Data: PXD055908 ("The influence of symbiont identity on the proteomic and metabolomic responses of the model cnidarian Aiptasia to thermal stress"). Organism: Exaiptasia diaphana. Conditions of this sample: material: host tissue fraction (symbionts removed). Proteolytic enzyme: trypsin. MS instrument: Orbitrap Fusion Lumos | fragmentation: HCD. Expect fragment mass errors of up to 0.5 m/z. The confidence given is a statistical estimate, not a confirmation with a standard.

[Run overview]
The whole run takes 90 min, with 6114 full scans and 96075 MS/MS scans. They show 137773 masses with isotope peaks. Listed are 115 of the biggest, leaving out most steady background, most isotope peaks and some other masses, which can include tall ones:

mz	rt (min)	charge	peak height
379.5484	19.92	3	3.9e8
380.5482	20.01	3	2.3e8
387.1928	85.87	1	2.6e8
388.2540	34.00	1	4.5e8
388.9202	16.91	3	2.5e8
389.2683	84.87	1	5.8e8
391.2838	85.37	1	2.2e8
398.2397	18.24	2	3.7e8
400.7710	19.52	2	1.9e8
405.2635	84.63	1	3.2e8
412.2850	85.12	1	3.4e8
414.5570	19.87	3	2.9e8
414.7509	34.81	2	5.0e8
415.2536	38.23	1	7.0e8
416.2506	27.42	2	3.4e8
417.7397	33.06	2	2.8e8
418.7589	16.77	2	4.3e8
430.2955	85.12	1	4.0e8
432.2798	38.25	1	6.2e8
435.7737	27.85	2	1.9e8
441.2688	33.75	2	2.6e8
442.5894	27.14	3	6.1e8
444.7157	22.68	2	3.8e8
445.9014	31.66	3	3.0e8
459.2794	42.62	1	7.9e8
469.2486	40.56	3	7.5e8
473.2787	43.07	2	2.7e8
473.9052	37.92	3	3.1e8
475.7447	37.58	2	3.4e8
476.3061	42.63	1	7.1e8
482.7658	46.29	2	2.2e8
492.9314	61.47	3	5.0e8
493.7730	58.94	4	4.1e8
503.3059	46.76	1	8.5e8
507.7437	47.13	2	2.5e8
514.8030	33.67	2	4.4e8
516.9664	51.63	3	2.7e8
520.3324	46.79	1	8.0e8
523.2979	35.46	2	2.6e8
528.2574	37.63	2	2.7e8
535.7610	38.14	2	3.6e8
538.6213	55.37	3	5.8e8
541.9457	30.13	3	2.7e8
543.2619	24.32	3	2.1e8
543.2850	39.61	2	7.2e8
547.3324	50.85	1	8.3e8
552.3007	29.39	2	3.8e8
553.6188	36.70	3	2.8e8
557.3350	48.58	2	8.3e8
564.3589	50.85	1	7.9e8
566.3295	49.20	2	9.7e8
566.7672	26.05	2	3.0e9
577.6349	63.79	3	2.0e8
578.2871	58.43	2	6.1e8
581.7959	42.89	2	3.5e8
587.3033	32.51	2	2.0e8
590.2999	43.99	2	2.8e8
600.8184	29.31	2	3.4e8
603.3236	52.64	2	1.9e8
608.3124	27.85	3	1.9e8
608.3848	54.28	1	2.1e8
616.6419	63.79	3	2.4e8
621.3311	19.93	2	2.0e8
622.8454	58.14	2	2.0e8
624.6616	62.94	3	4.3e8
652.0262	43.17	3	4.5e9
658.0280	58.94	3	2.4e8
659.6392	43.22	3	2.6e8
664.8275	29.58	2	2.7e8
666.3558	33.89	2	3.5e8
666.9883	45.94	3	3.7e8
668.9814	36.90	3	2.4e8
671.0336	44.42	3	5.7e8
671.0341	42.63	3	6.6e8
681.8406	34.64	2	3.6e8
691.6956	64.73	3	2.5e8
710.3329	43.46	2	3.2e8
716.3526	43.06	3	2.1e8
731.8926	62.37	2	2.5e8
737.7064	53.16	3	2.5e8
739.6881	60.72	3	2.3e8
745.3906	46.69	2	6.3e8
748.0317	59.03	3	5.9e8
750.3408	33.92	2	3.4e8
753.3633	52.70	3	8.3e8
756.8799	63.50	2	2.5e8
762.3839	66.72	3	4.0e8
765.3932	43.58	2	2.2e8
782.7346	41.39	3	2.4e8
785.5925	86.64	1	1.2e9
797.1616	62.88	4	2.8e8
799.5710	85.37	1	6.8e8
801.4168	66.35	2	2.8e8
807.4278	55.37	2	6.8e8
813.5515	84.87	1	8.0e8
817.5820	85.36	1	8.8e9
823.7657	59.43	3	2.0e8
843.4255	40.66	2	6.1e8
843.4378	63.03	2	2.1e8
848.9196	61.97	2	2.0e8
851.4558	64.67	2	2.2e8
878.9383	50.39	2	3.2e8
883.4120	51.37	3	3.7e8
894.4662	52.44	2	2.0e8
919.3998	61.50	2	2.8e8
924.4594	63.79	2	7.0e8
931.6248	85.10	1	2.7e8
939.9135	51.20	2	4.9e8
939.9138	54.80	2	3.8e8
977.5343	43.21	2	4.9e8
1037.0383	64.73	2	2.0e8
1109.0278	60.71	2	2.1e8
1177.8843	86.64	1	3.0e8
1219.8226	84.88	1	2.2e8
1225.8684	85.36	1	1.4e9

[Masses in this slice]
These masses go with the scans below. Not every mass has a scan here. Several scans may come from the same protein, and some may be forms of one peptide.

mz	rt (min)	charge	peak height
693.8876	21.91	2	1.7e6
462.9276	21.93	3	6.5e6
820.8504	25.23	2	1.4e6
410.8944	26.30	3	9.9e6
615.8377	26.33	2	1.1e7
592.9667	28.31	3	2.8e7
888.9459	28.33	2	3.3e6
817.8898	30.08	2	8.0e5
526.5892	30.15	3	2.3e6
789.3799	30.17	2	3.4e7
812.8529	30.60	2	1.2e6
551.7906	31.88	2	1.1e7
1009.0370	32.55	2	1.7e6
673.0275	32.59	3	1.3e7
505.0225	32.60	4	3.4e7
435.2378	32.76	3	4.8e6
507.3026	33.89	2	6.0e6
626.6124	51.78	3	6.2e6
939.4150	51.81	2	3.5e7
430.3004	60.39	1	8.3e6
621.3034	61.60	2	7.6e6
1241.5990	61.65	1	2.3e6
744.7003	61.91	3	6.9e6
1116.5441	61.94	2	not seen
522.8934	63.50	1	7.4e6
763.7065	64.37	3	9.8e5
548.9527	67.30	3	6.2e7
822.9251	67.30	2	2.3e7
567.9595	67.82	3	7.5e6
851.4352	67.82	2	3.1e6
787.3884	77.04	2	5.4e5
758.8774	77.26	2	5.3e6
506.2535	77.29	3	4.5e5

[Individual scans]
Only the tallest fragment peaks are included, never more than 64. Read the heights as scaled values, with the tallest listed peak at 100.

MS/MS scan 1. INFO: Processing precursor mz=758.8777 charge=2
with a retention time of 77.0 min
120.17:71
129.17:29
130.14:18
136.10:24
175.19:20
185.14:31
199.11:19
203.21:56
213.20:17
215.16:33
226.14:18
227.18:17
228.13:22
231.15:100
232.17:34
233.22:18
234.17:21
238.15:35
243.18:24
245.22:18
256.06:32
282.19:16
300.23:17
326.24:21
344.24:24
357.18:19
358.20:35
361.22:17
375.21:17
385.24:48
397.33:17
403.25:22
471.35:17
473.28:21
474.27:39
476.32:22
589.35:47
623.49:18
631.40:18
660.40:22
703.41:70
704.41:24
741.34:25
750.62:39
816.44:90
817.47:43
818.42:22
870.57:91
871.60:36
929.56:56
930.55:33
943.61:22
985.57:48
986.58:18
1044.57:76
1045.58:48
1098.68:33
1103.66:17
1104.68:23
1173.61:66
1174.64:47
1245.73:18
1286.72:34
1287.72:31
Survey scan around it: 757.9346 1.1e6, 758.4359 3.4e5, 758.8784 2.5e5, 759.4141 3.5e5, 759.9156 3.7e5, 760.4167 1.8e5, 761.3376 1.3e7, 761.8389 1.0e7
Ion assignments:
* 175.19 = y1 +R
* 361.22 = y3 +EG
* 474.27 = y4 +L
* 589.35 = y5 +D
* 703.41 = y6 +N
* 816.44 = y7 +L
* 929.56 = y8 +L
* 1044.57 = y9 +D
* 1173.61 = y10 +E
* 1286.72 = y11 +L
* 231.15 = b2 +TE
* 344.24 = b3 +L
* 473.28 = b4 +E
* 213.20 = b2-18
* 326.24 = b3-18
* 203.21 = a2
* 704.41 = y6 iso1
* 817.47 = y7 iso1
* 930.55 = y8 iso1
* 1045.58 = y9 iso1
* 1174.64 = y10 iso1
* 1287.72 = y11 iso1
Proposed sequence: TELEDLLNDLEGR [99%]

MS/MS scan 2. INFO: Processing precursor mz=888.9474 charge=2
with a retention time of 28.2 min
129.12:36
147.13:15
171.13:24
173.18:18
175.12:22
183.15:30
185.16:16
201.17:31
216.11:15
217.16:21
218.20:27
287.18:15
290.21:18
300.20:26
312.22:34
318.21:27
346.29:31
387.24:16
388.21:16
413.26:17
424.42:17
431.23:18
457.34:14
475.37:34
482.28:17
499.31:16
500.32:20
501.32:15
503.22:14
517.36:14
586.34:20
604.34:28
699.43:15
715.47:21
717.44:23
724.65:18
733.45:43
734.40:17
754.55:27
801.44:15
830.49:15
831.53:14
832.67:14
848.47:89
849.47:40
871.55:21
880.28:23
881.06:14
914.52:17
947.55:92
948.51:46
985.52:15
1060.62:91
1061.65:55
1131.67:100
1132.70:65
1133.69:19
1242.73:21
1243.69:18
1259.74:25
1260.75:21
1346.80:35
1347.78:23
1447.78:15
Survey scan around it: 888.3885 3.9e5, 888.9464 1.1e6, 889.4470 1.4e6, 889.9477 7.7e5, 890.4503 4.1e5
Ion assignments:
* 147.13 = y1 +K
* 218.20 = y2 +A
* 346.29 = y3 +K
* 475.37 = y4 +E
* 604.34 = y5 +E
* 733.45 = y6 +E
* 848.47 = y7 +D
* 947.55 = y8 +V
* 1060.62 = y9 +L
* 1131.67 = y10 +A
* 1259.74 = y11 +Q
* 1346.80 = y12 +S
* 1447.78 = y13 +T
* 724.65 = y13^2
* 201.17 = b2 +LS
* 431.23 = b4 +ET
* 717.44 = b7 +SQA
* 830.49 = b8 +L
* 129.12 = y1-18
* 457.34 = y4-18
* 586.34 = y5-18
* 1242.73 = y11-17
* 183.15 = b2-18
* 312.22 = b3-18
* 413.26 = b4-18
* 500.32 = b5-18
* 699.43 = b7-18
* 173.18 = a2
* 715.47 = y6-18 or y13-18^2
* 880.28 = precursor-18^2
* 734.40 = y6 iso1
* 849.47 = y7 iso1
* 948.51 = y8 iso1
* 1061.65 = y9 iso1
* 1132.70 = y10 iso1
* 1243.69 = y11-17 iso1
* 1260.75 = y11 iso1
* 1347.78 = y12 iso1
Proposed sequence: LSETSQALVDEEEKAK [99%]

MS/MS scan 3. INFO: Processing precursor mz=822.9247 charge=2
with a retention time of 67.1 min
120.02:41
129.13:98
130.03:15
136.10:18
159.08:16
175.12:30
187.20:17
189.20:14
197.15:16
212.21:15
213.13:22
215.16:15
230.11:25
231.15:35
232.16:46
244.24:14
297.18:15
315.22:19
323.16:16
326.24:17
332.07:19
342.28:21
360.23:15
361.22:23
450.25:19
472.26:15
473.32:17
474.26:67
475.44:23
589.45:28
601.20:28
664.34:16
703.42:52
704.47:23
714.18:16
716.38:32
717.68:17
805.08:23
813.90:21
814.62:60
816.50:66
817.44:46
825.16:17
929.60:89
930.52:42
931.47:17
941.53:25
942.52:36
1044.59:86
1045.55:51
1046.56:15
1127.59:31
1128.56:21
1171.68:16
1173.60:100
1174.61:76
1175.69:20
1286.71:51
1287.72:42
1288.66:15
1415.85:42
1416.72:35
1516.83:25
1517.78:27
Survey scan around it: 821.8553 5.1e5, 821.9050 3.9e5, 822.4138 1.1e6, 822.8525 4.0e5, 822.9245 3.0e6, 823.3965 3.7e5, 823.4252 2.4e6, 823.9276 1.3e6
Compared with scan 1, the neutral mass is about 128.09 Da heavier. Shared peaks include scan 1's y4, y5, y6, y7, y8, y9, y10 and y11. Moved by the same mass: that scan's b3 to 472.26 (b4 here).
Ion assignments:
* 175.12 = y1 +R
* 232.16 = y2 +G
* 361.22 = y3 +E
* 474.26 = y4 +L
* 589.45 = y5 +D
* 703.42 = y6 +N
* 816.50 = y7 +L
* 929.60 = y8 +L
* 1044.59 = y9 +D
* 1173.60 = y10 +E
* 1286.71 = y11 +L
* 1415.85 = y12 +E
* 1516.83 = y13 +T
* 230.11 = b2 +KT
* 472.26 = b4 +EL
* 716.38 = b6 +ED
* 942.52 = b8 +LL
* 1171.68 = b10 +ND
* 215.16 = y2-17
* 212.21 = b2-18
* 213.13 = b2-17
* 342.28 = b3-17
* 813.90 = precursor-18^2
* 475.44 = y4 iso1
* 704.47 = y6 iso1
* 930.52 = y8 iso1
* 1045.55 = y9 iso1
* 1174.61 = y10 iso1
* 1287.72 = y11 iso1
* 1416.72 = y12 iso1
* 1517.78 = y13 iso1
Proposed sequence: KTELEDLLNDLEGR [99%]

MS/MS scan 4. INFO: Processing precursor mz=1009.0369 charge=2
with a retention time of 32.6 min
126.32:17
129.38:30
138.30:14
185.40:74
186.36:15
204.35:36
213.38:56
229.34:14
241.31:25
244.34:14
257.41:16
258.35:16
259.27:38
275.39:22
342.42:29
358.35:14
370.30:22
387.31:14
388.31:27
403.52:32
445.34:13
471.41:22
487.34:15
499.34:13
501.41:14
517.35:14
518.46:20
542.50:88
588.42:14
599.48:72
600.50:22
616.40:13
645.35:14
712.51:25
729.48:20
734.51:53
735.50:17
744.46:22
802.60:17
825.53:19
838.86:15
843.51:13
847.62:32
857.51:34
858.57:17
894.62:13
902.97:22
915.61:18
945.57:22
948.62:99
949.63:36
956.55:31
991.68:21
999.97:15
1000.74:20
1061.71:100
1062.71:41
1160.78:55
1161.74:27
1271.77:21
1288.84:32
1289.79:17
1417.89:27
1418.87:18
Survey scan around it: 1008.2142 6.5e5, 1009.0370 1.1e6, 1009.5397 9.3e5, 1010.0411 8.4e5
Ion assignments:
* 275.39 = y2 +KK
* 403.52 = y3 +K
* 518.46 = y4 +D
* 734.51 = y6 +SE
* 847.62 = y7 +L
* 948.62 = y8 +T
* 1061.71 = y9 +I
* 1160.78 = y10 +V
* 1288.84 = y11 +Q
* 1417.89 = y12 +E
* 902.97 = y15^2 +EEE
* 213.38 = b2 +IV
* 342.42 = b3 +E
* 471.41 = b4 +E
* 729.48 = b6 +EE
* 857.51 = b7 +Q
* 956.55 = b8 +V
* 258.35 = y2-17
* 501.41 = y4-17
* 185.40 = a2
* 999.97 = precursor-18^2
* 735.50 = y6 iso1
* 858.57 = b7 iso1
* 949.63 = y8 iso1
* 1062.71 = y9 iso1
* 1161.74 = y10 iso1
* 1289.79 = y11 iso1
* 1418.87 = y12 iso1
Proposed sequence: IVEEEEQVITLSEDKKK [99%]

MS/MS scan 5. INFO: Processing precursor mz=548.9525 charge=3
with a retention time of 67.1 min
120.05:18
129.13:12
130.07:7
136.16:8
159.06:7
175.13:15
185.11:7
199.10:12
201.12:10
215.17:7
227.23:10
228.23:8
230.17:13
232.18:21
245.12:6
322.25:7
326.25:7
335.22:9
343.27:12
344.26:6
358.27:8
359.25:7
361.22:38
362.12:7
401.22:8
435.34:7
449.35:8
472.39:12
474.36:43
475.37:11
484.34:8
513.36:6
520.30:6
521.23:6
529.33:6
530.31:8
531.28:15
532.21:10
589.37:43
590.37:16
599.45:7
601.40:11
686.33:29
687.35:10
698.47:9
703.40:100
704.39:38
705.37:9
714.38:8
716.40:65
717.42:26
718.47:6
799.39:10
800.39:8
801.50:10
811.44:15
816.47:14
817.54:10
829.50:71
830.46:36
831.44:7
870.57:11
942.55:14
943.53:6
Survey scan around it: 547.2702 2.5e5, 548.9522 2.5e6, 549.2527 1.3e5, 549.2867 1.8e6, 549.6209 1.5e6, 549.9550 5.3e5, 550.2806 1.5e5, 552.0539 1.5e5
The same neutral mass as scan 3, at another charge and at about the same time. The peaks in common include that scan's b8, y1, y2, y3, y4, y5, y6 and y7.
Ion assignments:
* 175.13 = y1 +R
* 232.18 = y2 +G
* 361.22 = y3 +E
* 474.36 = y4 +L
* 589.37 = y5 +D
* 703.40 = y6 +N
* 816.47 = y7 +L
* 230.17 = b2 +KT
* 601.40 = b5 +ELE
* 716.40 = b6 +D
* 829.50 = b7 +L
* 942.55 = b8 +L
* 215.17 = y2-17
* 686.33 = y6-17
* 811.44 = b7-18
* 698.47 = b12-18^2 or b6-18
* 362.12 = y3 iso1
* 475.37 = y4 iso1
* 590.37 = y5 iso1
* 687.35 = y6-17 iso1
* 704.39 = y6 iso1
* 717.42 = b6 iso1
* 830.46 = b7 iso1
* 943.53 = b8 iso1
Proposed sequence: KTELEDLLNDLEGR [99%]

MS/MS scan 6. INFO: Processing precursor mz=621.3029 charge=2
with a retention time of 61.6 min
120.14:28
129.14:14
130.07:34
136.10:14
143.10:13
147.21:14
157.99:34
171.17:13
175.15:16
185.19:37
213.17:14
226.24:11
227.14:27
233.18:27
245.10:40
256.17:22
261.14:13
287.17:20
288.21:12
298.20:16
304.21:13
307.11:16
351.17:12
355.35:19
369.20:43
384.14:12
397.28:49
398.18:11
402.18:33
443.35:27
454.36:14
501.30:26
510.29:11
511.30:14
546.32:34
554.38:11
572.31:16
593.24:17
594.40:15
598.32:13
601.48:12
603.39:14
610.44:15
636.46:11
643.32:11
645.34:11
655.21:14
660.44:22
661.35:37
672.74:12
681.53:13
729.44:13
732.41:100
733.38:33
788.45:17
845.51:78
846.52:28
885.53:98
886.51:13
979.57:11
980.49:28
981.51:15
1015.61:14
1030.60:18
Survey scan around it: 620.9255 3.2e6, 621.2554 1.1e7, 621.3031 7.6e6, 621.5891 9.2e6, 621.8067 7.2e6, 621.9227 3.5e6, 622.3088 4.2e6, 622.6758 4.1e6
Ion assignments:
* 175.15 = y1 +R
* 304.21 = y2 +E
* 546.32 = y4 +LE
* 661.35 = y5 +D
* 732.41 = y6 +A
* 845.51 = y7 +I
* 1015.61 = y9 +AV
* 227.14 = b2 +[-17.0265]-QD
* 298.20 = b3 +A
* 397.28 = b4 +V
* 510.29 = b5 +I
* 287.17 = y2-17
* 643.32 = y5-18
* 369.20 = a4
* 398.18 = b4 iso1
* 733.38 = y6 iso1
* 846.52 = y7 iso1
Proposed sequence: [-17.0265]-QDAVIADLEER [99%]

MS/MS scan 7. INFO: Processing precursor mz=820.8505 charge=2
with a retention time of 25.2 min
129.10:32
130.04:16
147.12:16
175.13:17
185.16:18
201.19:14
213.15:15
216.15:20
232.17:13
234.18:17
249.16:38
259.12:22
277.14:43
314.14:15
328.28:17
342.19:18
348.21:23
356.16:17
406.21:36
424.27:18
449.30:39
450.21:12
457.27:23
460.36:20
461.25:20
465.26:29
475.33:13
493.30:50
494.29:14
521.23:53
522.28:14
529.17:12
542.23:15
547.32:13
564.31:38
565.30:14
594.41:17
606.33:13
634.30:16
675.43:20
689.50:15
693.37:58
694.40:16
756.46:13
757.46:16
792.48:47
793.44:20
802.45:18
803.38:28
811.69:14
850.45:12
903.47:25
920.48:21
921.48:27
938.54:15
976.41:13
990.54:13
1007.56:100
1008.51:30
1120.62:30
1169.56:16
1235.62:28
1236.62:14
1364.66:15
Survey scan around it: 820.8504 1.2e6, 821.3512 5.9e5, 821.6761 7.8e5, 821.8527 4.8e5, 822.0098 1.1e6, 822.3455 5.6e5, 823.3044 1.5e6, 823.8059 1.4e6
Ion assignments:
* 147.12 = y1 +K
* 234.18 = y2 +S
* 348.21 = y3 +N
* 449.30 = y4 +T
* 564.31 = y5 +D
* 693.37 = y6 +E
* 792.48 = y7 +V
* 920.48 = y8 +Q
* 1007.56 = y9 +S
* 1120.62 = y10 +L
* 1235.62 = y11 +D
* 1364.66 = y12 +E
* 277.14 = b2 +M[+15.9949]E
* 406.21 = b3 +E
* 521.23 = b4 +D
* 634.30 = b5 +L
* 129.10 = y1-18
* 216.15 = y2-18
* 547.32 = y5-17
* 675.43 = y6-18
* 903.47 = y8-17
* 990.54 = y9-17
* 259.12 = b2-18
* 249.16 = a2
* 493.30 = a4
* 606.33 = a5
* 450.21 = y4 iso1
* 522.28 = b4 iso1
* 565.30 = y5 iso1
* 694.40 = y6 iso1
* 793.44 = y7 iso1
* 1008.51 = y9 iso1
* 1236.62 = y11 iso1
Proposed sequence: M[+15.9949]EEDLSQVEDTNSK [99%]

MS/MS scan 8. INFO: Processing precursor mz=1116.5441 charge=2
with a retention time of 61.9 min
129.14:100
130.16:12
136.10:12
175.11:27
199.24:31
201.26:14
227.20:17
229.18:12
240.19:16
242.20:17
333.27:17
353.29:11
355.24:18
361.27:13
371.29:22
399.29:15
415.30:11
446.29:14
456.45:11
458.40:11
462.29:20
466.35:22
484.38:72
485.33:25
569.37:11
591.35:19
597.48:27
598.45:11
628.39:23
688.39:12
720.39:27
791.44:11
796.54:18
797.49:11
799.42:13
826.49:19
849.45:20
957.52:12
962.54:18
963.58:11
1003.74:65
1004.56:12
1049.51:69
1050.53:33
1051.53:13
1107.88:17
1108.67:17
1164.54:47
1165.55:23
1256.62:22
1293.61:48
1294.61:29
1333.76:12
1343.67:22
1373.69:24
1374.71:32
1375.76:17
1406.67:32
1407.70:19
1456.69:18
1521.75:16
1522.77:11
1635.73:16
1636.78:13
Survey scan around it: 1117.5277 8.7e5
Ion assignments:
* 175.11 = y1 +R
* 333.27 = y3 +SA
* 462.29 = y4 +E
* 591.35 = y5 +E
* 720.39 = y6 +E
* 849.45 = y7 +E
* 962.54 = y8 +L
* 1049.51 = y9 +S
* 1164.54 = y10 +D
* 1293.61 = y11 +E
* 1406.67 = y12 +L
* 1521.75 = y13 +D
* 1635.73 = y14 +N
* 1003.74 = y17^2 +KEI
* 227.20 = b2 +LL
* 355.24 = b3 +K
* 484.38 = b4 +E
* 597.48 = b5 +I
* 826.49 = b7 +ND
* 229.18 = y2-17
* 466.35 = b4-18
* 199.24 = a2
* 456.45 = a4
* 569.37 = a5
* 1107.88 = precursor-18^2
* 485.33 = b4 iso1
* 598.45 = b5 iso1
* 963.58 = y8 iso1
* 1050.53 = y9 iso1
* 1165.55 = y10 iso1
* 1294.61 = y11 iso1
* 1407.70 = y12 iso1
* 1522.77 = y13 iso1
* 1636.78 = y14 iso1
Proposed sequence: LLKEINDLEDSLEEEESAR [99%]

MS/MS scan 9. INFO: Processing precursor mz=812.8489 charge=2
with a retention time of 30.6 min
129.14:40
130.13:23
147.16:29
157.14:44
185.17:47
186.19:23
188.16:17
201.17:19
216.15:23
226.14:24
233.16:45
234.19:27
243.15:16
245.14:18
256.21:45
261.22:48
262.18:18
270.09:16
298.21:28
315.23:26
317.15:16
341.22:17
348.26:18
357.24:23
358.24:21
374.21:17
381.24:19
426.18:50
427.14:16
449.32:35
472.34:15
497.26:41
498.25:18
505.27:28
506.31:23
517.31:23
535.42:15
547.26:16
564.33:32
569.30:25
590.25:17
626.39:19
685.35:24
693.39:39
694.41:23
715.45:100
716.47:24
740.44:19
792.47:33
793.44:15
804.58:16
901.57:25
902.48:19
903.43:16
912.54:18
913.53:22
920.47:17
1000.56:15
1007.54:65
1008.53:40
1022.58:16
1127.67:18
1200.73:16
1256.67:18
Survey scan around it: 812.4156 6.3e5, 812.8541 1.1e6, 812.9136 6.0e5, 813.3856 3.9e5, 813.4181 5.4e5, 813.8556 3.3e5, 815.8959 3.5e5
Compared with scan 7, this peptide measures about 16.00 Da lighter. Shared peaks include scan 7's y2, y3, y4, y5, y6, y7, y8 and y9. Shifted by that mass: scan 7's b2 to 261.22, b4 to 505.27.
Ion assignments:
* 147.16 = y1 +K
* 234.19 = y2 +S
* 348.26 = y3 +N
* 449.32 = y4 +T
* 564.33 = y5 +D
* 693.39 = y6 +E
* 792.47 = y7 +V
* 920.47 = y8 +Q
* 1007.54 = y9 +S
* 261.22 = b2 +ME
* 505.27 = b4 +ED
* 129.14 = y1-18
* 243.15 = b2-18
* 233.16 = a2
* 590.25 = a5
* 793.44 = y7 iso1
* 1008.53 = y9 iso1
Proposed sequence: MEEDLSQVEDTNSK [90%]

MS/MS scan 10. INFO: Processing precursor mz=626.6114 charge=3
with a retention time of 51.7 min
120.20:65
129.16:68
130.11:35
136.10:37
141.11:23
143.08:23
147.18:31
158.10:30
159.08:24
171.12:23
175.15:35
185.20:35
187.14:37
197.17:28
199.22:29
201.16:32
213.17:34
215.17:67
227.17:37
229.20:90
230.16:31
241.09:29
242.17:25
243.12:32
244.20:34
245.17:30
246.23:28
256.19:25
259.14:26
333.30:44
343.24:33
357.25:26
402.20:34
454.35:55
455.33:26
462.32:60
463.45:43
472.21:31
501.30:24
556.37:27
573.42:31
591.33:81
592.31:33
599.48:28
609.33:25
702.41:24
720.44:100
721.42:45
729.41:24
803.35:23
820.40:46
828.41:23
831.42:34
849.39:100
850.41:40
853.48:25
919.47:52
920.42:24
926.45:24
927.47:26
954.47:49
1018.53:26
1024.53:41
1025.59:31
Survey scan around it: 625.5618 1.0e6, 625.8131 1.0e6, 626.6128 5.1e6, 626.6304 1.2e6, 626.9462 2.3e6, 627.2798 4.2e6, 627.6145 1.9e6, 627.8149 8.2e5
Compared with scan 8, the neutral mass is about 354.26 Da lighter. Shared peaks include scan 8's y1, y3, y4, y5, y6 and y7. Moved by the same mass: scan 8's b5 to 243.12 (b2 here), b7 to 472.21 (b4 here).
Ion assignments:
* 175.15 = y1 +R
* 246.23 = y2 +A
* 333.30 = y3 +S
* 462.32 = y4 +E
* 591.33 = y5 +E
* 720.44 = y6 +E
* 849.39 = y7 +E
* 243.12 = b2 +EI
* 357.25 = b3 +N
* 472.21 = b4 +D
* 702.41 = y6-18
* 215.17 = a2
* 592.31 = y5 iso1
* 721.42 = y6 iso1
* 850.41 = y7 iso1
Proposed sequence: EINDLEDSLEEEESAR [99%]

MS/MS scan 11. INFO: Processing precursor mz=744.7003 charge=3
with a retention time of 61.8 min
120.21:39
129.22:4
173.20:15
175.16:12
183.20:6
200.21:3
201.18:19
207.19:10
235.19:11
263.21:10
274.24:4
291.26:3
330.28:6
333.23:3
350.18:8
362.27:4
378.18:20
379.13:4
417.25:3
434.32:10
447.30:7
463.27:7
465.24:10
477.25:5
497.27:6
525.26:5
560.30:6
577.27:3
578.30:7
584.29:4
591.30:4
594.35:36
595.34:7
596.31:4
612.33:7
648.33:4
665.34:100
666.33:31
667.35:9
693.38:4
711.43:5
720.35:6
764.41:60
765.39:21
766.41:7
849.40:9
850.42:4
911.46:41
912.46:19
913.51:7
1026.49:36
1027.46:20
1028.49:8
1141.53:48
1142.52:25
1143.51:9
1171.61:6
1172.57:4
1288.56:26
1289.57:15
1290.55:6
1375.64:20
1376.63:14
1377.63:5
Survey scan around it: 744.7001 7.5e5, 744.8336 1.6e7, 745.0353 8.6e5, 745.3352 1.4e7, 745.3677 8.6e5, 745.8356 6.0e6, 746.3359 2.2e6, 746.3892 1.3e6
The same neutral mass as scan 8, at another charge and at about the same time. Shared peaks include that scan's y1, y3, y5, y6 and y7.
Ion assignments:
* 175.16 = y1 +R
* 333.23 = y3 +SA
* 591.30 = y5 +EE
* 720.35 = y6 +E
* 849.40 = y7 +E
* 525.26 = y9^2 +SL
* 711.43 = b6
* 693.38 = b6-18
* 911.46 = a8
* 850.42 = y7 iso1
Proposed sequence: LLKEINDLEDSLEEEESAR [90%]

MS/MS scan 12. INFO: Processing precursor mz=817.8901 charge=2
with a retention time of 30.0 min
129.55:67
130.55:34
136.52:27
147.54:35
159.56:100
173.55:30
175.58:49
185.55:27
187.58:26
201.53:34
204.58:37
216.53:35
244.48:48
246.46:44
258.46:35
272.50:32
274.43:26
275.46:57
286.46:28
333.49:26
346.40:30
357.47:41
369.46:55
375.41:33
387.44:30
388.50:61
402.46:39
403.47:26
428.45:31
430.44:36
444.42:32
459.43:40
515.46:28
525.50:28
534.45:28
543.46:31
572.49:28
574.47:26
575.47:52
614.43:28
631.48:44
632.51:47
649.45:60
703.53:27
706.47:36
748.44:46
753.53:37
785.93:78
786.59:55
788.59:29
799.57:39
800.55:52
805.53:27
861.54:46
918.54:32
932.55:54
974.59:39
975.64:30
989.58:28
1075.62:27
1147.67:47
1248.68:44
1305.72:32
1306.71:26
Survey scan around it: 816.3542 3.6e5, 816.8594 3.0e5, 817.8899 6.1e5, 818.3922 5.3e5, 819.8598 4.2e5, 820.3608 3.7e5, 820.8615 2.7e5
Ion assignments:
* 534.45 = y4
* 649.45 = y5 +D
* 748.44 = y6 +V
* 861.54 = y7 +L
* 932.55 = y8 +A
* 1147.67 = y10 +SQ
* 574.47 = y10^2
* 1248.68 = y11 +T
* 387.44 = b3 +LSE[+57.0215]
* 575.47 = b5 +TS
* 703.53 = b6 +Q
Proposed sequence: LSE[+57.0215]TSQALVDEEEK [55%]; [+57.0215]-LSETSQALVDEEEK [15%]

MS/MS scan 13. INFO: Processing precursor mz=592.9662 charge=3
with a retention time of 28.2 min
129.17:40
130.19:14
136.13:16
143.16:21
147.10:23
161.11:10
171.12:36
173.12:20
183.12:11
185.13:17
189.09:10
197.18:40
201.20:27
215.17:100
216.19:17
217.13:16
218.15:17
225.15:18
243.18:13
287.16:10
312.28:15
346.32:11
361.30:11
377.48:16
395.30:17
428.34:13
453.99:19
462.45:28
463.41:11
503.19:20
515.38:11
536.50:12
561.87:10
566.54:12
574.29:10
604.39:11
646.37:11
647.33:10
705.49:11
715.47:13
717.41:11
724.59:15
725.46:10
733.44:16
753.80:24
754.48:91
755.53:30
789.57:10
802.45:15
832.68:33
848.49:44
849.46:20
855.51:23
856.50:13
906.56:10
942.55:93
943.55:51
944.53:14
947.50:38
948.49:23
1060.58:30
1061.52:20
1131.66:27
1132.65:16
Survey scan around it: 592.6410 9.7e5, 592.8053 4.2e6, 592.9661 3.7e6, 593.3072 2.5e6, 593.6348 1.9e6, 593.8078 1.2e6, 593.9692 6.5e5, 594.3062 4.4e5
Same neutral mass as scan 2, in a different charge state and at about the same time. Shared peaks include scan 2's y3, y5, y6, y7, y8, y9, y10 and y13^2.
Ion assignments:
* 147.10 = y1 +K
* 218.15 = y2 +A
* 346.32 = y3 +K
* 604.39 = y5 +EE
* 733.44 = y6 +E
* 848.49 = y7 +D
* 947.50 = y8 +V
* 1060.58 = y9 +L
* 1131.66 = y10 +A
* 566.54 = y10^2
* 724.59 = y13^2 +TSQ
* 832.68 = y15^2 +SE
* 201.20 = b2 +LS
* 646.37 = b6
* 717.41 = b7 +A
* 129.17 = y1-18
* 183.12 = b2-18
* 312.28 = b3-18
* 173.12 = a2
* 715.47 = y13-18^2 or y6-18
* 849.46 = y7 iso1
* 948.49 = y8 iso1
* 1061.52 = y9 iso1
* 1132.65 = y10 iso1
Proposed sequence: LSETSQALVDEEEKAK [99%]

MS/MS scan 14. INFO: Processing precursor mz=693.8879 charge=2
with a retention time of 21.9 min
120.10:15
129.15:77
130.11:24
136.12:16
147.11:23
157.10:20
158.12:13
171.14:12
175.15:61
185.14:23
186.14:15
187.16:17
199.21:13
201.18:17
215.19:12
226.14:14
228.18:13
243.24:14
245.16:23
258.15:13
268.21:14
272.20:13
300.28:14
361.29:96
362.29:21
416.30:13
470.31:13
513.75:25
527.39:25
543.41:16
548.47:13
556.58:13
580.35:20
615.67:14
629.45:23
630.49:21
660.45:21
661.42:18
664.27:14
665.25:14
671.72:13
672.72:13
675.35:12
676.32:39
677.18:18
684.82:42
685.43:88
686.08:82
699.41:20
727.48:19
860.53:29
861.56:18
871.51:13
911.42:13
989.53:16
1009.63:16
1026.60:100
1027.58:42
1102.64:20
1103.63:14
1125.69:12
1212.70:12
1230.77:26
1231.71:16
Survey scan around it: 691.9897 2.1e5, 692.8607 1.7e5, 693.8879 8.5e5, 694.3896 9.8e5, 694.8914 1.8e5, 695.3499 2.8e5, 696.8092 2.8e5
Ion assignments:
* 175.15 = y1 +R
* 361.29 = y3 +VS
* 660.45 = y6 +LAD
* 860.53 = y8 +AE
* 989.53 = y9 +E
* 1102.64 = y10 +L
* 1230.77 = y11 +K
* 527.39 = b4
* 727.48 = b6 +AE
* 1026.60 = b9 +LAD
* 1125.69 = b10 +V
* 1212.70 = b11 +S
* 157.10 = y1-18
* 245.16 = y2-17
* 268.21 = b2-17
* 580.35 = b5-18
* 1009.63 = b9-17
* 129.15 = a1
* 684.82 = precursor-18^2
* 362.29 = y3 iso1
* 861.56 = y8 iso1
* 1027.58 = b9 iso1
* 1103.63 = y10 iso1
* 1231.71 = y11 iso1
Proposed sequence: RKLEAELADVSR [99%]

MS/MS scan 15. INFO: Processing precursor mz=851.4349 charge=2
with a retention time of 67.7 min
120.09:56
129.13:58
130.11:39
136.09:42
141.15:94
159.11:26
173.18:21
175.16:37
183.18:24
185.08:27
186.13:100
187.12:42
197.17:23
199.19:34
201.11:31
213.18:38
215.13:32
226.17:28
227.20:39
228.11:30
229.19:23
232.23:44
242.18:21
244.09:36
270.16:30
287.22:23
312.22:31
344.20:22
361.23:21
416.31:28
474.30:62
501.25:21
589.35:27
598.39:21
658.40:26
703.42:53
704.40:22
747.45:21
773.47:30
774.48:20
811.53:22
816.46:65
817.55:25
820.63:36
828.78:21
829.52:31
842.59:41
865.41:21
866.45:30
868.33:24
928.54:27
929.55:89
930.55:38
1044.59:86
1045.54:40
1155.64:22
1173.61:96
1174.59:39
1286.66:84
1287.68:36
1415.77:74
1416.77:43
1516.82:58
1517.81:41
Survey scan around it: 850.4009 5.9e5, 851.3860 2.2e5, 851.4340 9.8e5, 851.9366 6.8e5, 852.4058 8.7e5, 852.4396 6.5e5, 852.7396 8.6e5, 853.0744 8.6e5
Against scan 5, the neutral mass is about 57.02 Da heavier. The peaks in common include scan 5's y1, y2, y3, y4, y5, y6 and y7. Shifted by that mass: that scan's b2 to 287.22, b5 to 658.40, b6 to 773.47.
Ion assignments:
* 175.16 = y1 +R
* 232.23 = y2 +G
* 361.23 = y3 +E
* 474.30 = y4 +L
* 589.35 = y5 +D
* 703.42 = y6 +N
* 816.46 = y7 +L
* 929.55 = y8 +L
* 1044.59 = y9 +D
* 1173.61 = y10 +E
* 1286.66 = y11 +L
* 1415.77 = y12 +E
* 1516.82 = y13 +T
* 186.13 = b1 +[+57.0215]-K
* 287.22 = b2 +T
* 416.31 = b3 +E
* 658.40 = b5 +LE
* 773.47 = b6 +D
* 344.20 = y3-17
* 1155.64 = y10-18
* 270.16 = b2-17
* 501.25 = a4
* 842.59 = precursor-18^2
* 704.40 = y6 iso1
* 817.55 = y7 iso1
* 930.55 = y8 iso1
* 1045.54 = y9 iso1
* 1174.59 = y10 iso1
* 1287.68 = y11 iso1
* 1416.77 = y12 iso1
* 1517.81 = y13 iso1
Proposed sequence: [+57.0215]-KTELEDLLNDLEGR [90%]

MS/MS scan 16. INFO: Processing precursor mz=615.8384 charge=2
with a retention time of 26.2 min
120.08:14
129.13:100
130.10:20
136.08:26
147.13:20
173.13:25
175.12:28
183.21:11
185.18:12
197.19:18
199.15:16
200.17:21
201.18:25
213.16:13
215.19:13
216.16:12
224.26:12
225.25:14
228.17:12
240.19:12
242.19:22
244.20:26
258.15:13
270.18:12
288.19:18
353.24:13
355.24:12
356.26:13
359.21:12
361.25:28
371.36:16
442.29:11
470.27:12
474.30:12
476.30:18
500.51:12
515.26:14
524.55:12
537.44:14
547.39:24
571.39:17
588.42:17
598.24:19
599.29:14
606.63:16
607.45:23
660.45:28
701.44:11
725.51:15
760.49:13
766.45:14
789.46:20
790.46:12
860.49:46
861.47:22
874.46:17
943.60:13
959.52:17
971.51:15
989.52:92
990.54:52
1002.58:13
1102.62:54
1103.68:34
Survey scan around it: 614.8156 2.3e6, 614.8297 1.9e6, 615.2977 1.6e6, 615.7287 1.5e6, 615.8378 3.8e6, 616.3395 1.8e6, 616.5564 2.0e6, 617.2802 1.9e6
Compared with scan 14, the neutral mass is about 156.10 Da lighter. Recurring here: that scan's y1, y3, y6, y8, y9 and y10. Shifted by that mass: that scan's b4 to 371.36 (b3 here), b6 to 571.39 (b5 here).
Ion assignments:
* 175.12 = y1 +R
* 361.25 = y3 +VS
* 476.30 = y4 +D
* 547.39 = y5 +A
* 660.45 = y6 +L
* 789.46 = y7 +E
* 860.49 = y8 +A
* 989.52 = y9 +E
* 1102.62 = y10 +L
* 242.19 = b2 +KL
* 371.36 = b3 +E
* 442.29 = b4 +A
* 571.39 = b5 +E
* 244.20 = y2-18
* 971.51 = y9-18
* 224.26 = b2-18
* 225.25 = b2-17
* 353.24 = b3-18
* 790.46 = y7 iso1
* 861.47 = y8 iso1
* 990.54 = y9 iso1
* 1103.68 = y10 iso1
Proposed sequence: KLEAELADVSR [99%]

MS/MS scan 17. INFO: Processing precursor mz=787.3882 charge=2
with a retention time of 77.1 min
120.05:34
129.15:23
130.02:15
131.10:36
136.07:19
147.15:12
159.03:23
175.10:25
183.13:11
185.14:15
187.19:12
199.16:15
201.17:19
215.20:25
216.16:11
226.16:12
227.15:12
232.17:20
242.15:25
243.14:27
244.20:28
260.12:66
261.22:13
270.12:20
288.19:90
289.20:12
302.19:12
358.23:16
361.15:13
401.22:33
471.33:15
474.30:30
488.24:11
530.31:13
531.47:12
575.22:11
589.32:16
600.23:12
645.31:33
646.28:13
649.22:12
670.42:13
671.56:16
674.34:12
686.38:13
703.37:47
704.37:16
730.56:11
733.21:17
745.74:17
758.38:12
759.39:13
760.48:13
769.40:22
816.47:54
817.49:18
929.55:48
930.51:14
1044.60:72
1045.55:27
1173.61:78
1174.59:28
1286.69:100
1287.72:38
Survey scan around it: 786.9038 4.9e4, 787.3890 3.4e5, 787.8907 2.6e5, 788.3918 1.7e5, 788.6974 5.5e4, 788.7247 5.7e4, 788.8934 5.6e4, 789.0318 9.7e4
Compared with scan 1, this peptide measures about 57.02 Da heavier. Shared peaks include scan 1's y4, y5, y6, y7, y8, y9, y10 and y11. Shifted by that mass: scan 1's b2 to 288.19, b3 to 401.22, b4 to 530.31.
Ion assignments:
* 175.10 = y1 +R
* 232.17 = y2 +G
* 361.15 = y3 +E
* 474.30 = y4 +L
* 589.32 = y5 +D
* 703.37 = y6 +N
* 816.47 = y7 +L
* 929.55 = y8 +L
* 1044.60 = y9 +D
* 1173.61 = y10 +E
* 1286.69 = y11 +L
* 159.03 = b1 +[+57.0215]-T
* 288.19 = b2 +E
* 401.22 = b3 +L
* 530.31 = b4 +E
* 645.31 = b5 +D
* 758.38 = b6 +L
* 215.20 = y2-17
* 686.38 = y6-17
* 270.12 = b2-18
* 131.10 = a1
* 260.12 = a2
* 646.28 = b5 iso1
* 704.37 = y6 iso1
* 817.49 = y7 iso1
* 930.51 = y8 iso1
* 1045.55 = y9 iso1
* 1174.59 = y10 iso1
* 1287.72 = y11 iso1
Proposed sequence: [+57.0215]-TELEDLLNDLEGR [85%]

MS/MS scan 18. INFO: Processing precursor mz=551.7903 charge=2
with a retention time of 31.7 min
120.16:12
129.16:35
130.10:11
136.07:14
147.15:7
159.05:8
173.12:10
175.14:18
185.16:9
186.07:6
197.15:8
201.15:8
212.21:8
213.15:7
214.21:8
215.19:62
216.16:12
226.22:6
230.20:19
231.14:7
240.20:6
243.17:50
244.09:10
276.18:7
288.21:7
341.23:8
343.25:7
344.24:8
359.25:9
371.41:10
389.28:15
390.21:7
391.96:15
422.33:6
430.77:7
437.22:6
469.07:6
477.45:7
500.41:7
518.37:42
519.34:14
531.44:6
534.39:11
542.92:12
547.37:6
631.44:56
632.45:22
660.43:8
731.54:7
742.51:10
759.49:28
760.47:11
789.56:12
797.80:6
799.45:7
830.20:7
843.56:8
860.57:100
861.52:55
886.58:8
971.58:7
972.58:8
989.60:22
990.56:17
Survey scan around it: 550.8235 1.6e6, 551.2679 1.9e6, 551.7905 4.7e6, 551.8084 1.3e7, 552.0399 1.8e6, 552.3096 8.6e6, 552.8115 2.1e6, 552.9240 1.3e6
Relative to scan 16, this peptide measures about 128.10 Da lighter. Shared peaks include scan 16's y1, y5, y6, y7, y8 and y9. Shifted by that mass: scan 16's b3 to 243.17 (b2 here).
Ion assignments:
* 175.14 = y1 +R
* 547.37 = y5
* 660.43 = y6 +L
* 789.56 = y7 +E
* 860.57 = y8 +A
* 989.60 = y9 +E
* 243.17 = b2 +LE
* 742.51 = b7
* 343.25 = y3-18
* 344.24 = y3-17
* 843.56 = y8-17
* 971.58 = y9-18
* 972.58 = y9-17
* 215.19 = a2
* 542.92 = precursor-18^2
* 861.52 = y8 iso1
* 990.56 = y9 iso1
Proposed sequence: LEAELADVSR [98%]

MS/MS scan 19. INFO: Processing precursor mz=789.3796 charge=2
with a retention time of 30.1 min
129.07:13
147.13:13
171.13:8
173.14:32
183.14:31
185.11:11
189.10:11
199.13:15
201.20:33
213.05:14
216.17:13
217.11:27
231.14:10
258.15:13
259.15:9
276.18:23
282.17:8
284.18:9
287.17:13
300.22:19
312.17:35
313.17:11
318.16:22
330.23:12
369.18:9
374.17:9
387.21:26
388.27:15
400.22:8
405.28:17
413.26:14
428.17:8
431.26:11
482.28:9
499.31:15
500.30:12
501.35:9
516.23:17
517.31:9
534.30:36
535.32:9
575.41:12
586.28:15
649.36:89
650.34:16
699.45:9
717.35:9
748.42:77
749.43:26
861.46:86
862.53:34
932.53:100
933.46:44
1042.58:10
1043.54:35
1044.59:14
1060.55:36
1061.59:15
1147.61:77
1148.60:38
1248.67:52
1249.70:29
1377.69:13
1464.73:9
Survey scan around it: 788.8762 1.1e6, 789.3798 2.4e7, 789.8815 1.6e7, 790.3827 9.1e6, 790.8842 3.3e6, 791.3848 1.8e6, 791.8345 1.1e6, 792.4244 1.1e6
Relative to scan 13, the neutral mass is about 199.13 Da lighter. Shared peaks include that scan's b2, b7 and y1. Moved by the same mass: that scan's y5 to 405.28 (y3 here), y6 to 534.30 (y4 here), y7 to 649.36 (y5 here), y8 to 748.42 (y6 here), y9 to 861.46 (y7 here).
Ion assignments:
* 147.13 = y1 +K
* 276.18 = y2 +E
* 405.28 = y3 +E
* 534.30 = y4 +E
* 649.36 = y5 +D
* 748.42 = y6 +V
* 861.46 = y7 +L
* 932.53 = y8 +A
* 1060.55 = y9 +Q
* 1147.61 = y10 +S
* 1248.67 = y11 +T
* 1377.69 = y12 +E
* 1464.73 = y13 +S
* 201.20 = b2 +LS
* 330.23 = b3 +E
* 431.26 = b4 +T
* 717.35 = b7 +SQA
* 1044.59 = b10 +LVD
* 129.07 = y1-18
* 258.15 = y2-18
* 387.21 = y3-18
* 516.23 = y4-18
* 1042.58 = y9-18
* 1043.54 = y9-17
* 183.14 = b2-18
* 312.17 = b3-18
* 413.26 = b4-18
* 699.45 = b7-18
* 173.14 = a2
* 535.32 = y4 iso1
* 650.34 = y5 iso1
* 749.43 = y6 iso1
* 862.53 = y7 iso1
* 933.46 = y8 iso1
* 1061.59 = y9 iso1
* 1148.60 = y10 iso1
* 1249.70 = y11 iso1
Proposed sequence: LSETSQALVDEEEK [99%]

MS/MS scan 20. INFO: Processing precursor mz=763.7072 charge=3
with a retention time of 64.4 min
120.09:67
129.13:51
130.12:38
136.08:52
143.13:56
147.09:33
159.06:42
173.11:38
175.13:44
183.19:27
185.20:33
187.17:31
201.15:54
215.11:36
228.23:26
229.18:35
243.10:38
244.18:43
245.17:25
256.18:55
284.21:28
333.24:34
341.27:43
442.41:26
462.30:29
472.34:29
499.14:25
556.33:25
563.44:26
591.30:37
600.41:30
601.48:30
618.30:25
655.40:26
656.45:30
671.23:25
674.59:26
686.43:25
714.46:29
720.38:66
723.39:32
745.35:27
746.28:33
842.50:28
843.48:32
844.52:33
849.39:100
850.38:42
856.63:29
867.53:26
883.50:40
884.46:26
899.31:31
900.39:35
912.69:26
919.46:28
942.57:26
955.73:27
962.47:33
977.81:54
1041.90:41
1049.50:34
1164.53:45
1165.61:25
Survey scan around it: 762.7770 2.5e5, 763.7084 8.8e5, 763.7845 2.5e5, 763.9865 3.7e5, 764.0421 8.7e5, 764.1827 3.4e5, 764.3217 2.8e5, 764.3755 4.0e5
Ion assignments:
* 175.13 = y1 +R
* 333.24 = y3 +SA
* 462.30 = y4 +E
* 591.30 = y5 +E
* 720.38 = y6 +E
* 849.39 = y7 +E
* 962.47 = y8 +L
* 1049.50 = y9 +S
* 1164.53 = y10 +D
* 284.21 = b2 +[+57.0215]-LL
* 883.50 = b7
* 442.41 = b7^2
* 499.14 = b8^2 +L
* 563.44 = b9^2 +E
* 228.23 = y2-18
* 655.40 = b11-18^2
* 143.13 = a1
* 256.18 = a2
* 850.38 = y7 iso1
* 884.46 = b7 iso1
* 1165.61 = y10 iso1
Proposed sequence: [+57.0215]-LLKEINDLEDSLEEEESAR [50%]

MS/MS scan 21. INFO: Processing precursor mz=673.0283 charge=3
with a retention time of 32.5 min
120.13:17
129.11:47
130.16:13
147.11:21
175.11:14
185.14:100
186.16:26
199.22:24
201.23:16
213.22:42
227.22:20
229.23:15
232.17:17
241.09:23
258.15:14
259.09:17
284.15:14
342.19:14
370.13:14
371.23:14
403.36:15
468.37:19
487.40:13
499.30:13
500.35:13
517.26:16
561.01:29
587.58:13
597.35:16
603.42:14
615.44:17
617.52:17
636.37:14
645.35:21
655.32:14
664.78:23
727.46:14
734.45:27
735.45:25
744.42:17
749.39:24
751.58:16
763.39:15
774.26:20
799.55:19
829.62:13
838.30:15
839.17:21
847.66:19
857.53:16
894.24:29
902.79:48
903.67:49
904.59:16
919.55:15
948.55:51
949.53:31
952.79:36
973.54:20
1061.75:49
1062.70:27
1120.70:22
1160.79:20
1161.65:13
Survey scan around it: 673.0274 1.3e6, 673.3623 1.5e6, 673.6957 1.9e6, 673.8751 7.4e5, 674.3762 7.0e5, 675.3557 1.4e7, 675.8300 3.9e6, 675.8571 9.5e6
Same neutral mass as scan 4, at another charge and at about the same time. Recurring here: scan 4's b7, y3, y6, y7, y8, y9, y10 and y15^2.
Ion assignments:
* 147.11 = y1 +K
* 403.36 = y3 +KK
* 734.45 = y6 +SED
* 847.66 = y7 +L
* 948.55 = y8 +T
* 1061.75 = y9 +I
* 1160.79 = y10 +V
* 774.26 = y13^2 +EEQ
* 902.79 = y15^2 +EE
* 952.79 = y16^2 +V
* 213.22 = b2 +IV
* 342.19 = b3 +E
* 857.53 = b7
* 129.11 = y1-18
* 500.35 = y4-18
* 185.14 = a2
* 829.62 = y14-18^2 or y7-18
* 949.53 = y8 iso1
* 1062.70 = y9 iso1
* 1161.65 = y10 iso1
Proposed sequence: IVEEEEQVITLSEDKKK [99%]

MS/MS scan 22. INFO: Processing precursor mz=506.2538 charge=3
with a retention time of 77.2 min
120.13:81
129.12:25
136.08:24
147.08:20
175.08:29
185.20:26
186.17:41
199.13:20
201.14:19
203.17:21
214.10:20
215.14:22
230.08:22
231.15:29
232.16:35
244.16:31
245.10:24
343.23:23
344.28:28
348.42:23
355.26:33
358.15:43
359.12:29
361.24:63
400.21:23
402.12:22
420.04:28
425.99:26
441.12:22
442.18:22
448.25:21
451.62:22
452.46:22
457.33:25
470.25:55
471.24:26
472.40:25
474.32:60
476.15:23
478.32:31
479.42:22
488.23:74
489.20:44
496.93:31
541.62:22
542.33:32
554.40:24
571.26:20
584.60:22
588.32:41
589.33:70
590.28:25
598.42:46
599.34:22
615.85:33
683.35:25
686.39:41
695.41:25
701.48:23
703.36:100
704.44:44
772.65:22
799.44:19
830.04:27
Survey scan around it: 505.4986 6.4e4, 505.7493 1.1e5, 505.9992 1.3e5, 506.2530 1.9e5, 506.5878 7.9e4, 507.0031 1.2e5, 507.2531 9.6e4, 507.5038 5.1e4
Same neutral mass as scan 1, in a different charge state and at about the same time. Recurring here: that scan's b2, y1, y3, y4, y5 and y6.
Ion assignments:
* 175.08 = y1 +R
* 232.16 = y2 +G
* 361.24 = y3 +E
* 474.32 = y4 +L
* 589.33 = y5 +D
* 703.36 = y6 +N
* 231.15 = b2 +TE
* 588.32 = b5 +LED
* 701.48 = b6 +L
* 215.14 = y2-17
* 799.44 = y7-17
* 683.35 = b6-18
* 203.17 = a2
* 343.23 = y3-18 or y6-18^2
* 590.28 = y5 iso1
* 704.44 = y6 iso1
Proposed sequence: TELEDLLNDLEGR [99%]

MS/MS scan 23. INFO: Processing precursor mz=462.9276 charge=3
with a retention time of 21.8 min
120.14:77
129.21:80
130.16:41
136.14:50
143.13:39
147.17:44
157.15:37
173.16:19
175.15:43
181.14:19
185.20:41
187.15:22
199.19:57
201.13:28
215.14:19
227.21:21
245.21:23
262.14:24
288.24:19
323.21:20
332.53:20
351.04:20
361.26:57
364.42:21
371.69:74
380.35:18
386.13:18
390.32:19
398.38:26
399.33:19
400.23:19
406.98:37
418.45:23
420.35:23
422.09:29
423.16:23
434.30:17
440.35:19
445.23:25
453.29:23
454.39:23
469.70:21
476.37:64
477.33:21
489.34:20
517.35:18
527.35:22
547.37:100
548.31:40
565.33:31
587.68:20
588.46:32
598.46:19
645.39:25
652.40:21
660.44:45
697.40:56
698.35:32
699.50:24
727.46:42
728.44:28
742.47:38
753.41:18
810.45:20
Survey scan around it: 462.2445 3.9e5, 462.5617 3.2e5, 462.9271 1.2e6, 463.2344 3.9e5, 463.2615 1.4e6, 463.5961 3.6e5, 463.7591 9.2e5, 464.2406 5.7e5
Same neutral mass as scan 14, at another charge and at about the same time. Shared peaks include scan 14's b4, b6, y1, y3 and y6.
Ion assignments:
* 175.15 = y1 +R
* 262.14 = y2 +S
* 361.26 = y3 +V
* 181.14 = y3^2
* 476.37 = y4 +D
* 547.37 = y5 +A
* 660.44 = y6 +L
* 143.13 = b2^2 +RK
* 398.38 = b3 +L
* 527.35 = b4 +E
* 598.46 = b5 +A
* 727.46 = b6 +E
* 364.42 = b6^2
* 157.15 = y1-18
* 245.21 = y2-17
* 380.35 = b3-18
* 129.21 = a1
* 477.33 = y4 iso1
* 548.31 = y5 iso1
Proposed sequence: RKLEAELADVSR [99%]

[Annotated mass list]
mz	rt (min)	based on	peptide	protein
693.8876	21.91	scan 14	RKLEAELADVSR	Uncharacterized protein (A0A913XA20)
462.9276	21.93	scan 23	RKLEAELADVSR	Uncharacterized protein (A0A913XA20)
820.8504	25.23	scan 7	M[+15.9949]EEDLSQVEDTNSK	Uncharacterized protein (A0A913XA20)
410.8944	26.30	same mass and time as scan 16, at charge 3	KLEAELADVSR	Uncharacterized protein (A0A913XA20)
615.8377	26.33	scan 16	KLEAELADVSR	Uncharacterized protein (A0A913XA20)
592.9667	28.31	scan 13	LSETSQALVDEEEKAK	Uncharacterized protein (A0A913XA20)
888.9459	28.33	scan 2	LSETSQALVDEEEKAK	Uncharacterized protein (A0A913XA20)
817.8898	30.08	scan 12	LSE[+57.0215]TSQALVDEEEK (uncertain)	Uncharacterized protein (A0A913XA20), if the peptide is right
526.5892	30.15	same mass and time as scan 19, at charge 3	LSETSQALVDEEEK	Uncharacterized protein (A0A913XA20)
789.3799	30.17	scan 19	LSETSQALVDEEEK	Uncharacterized protein (A0A913XA20)
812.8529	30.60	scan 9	MEEDLSQVEDTNSK	Uncharacterized protein (A0A913XA20)
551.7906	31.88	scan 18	LEAELADVSR	Uncharacterized protein (A0A913XA20)
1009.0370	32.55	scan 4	IVEEEEQVITLSEDKKK	Uncharacterized protein (A0A913XA20)
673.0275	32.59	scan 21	IVEEEEQVITLSEDKKK	Uncharacterized protein (A0A913XA20)
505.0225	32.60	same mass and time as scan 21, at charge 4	IVEEEEQVITLSEDKKK	Uncharacterized protein (A0A913XA20)
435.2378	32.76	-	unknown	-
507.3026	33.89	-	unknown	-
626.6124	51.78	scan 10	EINDLEDSLEEEESAR	Uncharacterized protein (A0A913XA20)
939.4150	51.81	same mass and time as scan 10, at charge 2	EINDLEDSLEEEESAR	Uncharacterized protein (A0A913XA20)
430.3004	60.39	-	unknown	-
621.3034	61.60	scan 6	[-17.0265]-QDAVIADLEER	Uncharacterized protein (A0A913XA20)
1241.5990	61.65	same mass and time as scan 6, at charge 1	[-17.0265]-QDAVIADLEER	Uncharacterized protein (A0A913XA20)
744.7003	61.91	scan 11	LLKEINDLEDSLEEEESAR	Uncharacterized protein (A0A913XA20)
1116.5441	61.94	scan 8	LLKEINDLEDSLEEEESAR	Uncharacterized protein (A0A913XA20)
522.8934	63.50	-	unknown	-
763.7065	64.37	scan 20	[+57.0215]-LLKEINDLEDSLEEEESAR (only a guess)	Uncharacterized protein (A0A913XA20), if the peptide is right
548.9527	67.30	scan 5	KTELEDLLNDLEGR	Uncharacterized protein (A0A913XA20)
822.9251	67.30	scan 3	KTELEDLLNDLEGR	Uncharacterized protein (A0A913XA20)
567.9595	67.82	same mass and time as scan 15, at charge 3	[+57.0215]-KTELEDLLNDLEGR	Uncharacterized protein (A0A913XA20)
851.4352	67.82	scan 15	[+57.0215]-KTELEDLLNDLEGR	Uncharacterized protein (A0A913XA20)
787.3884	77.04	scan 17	[+57.0215]-TELEDLLNDLEGR	Uncharacterized protein (A0A913XA20)
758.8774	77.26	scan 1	TELEDLLNDLEGR	Uncharacterized protein (A0A913XA20)
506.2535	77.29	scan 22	TELEDLLNDLEGR	Uncharacterized protein (A0A913XA20)

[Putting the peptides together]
- Scans 1, 2, 3, 4, 5, 6, 7, 8, 9, 10, 11, 13, 14, 15, 16, 17, 18, 19, 21, 22 and 23: 12 peptides of Uncharacterized protein (A0A913XA20). These scans cover residues 913-962, 979-992, 1004-1019, 1028-1038 and 1054-1065 of its 1966 residues. Scans 12 and 20 may belong here too.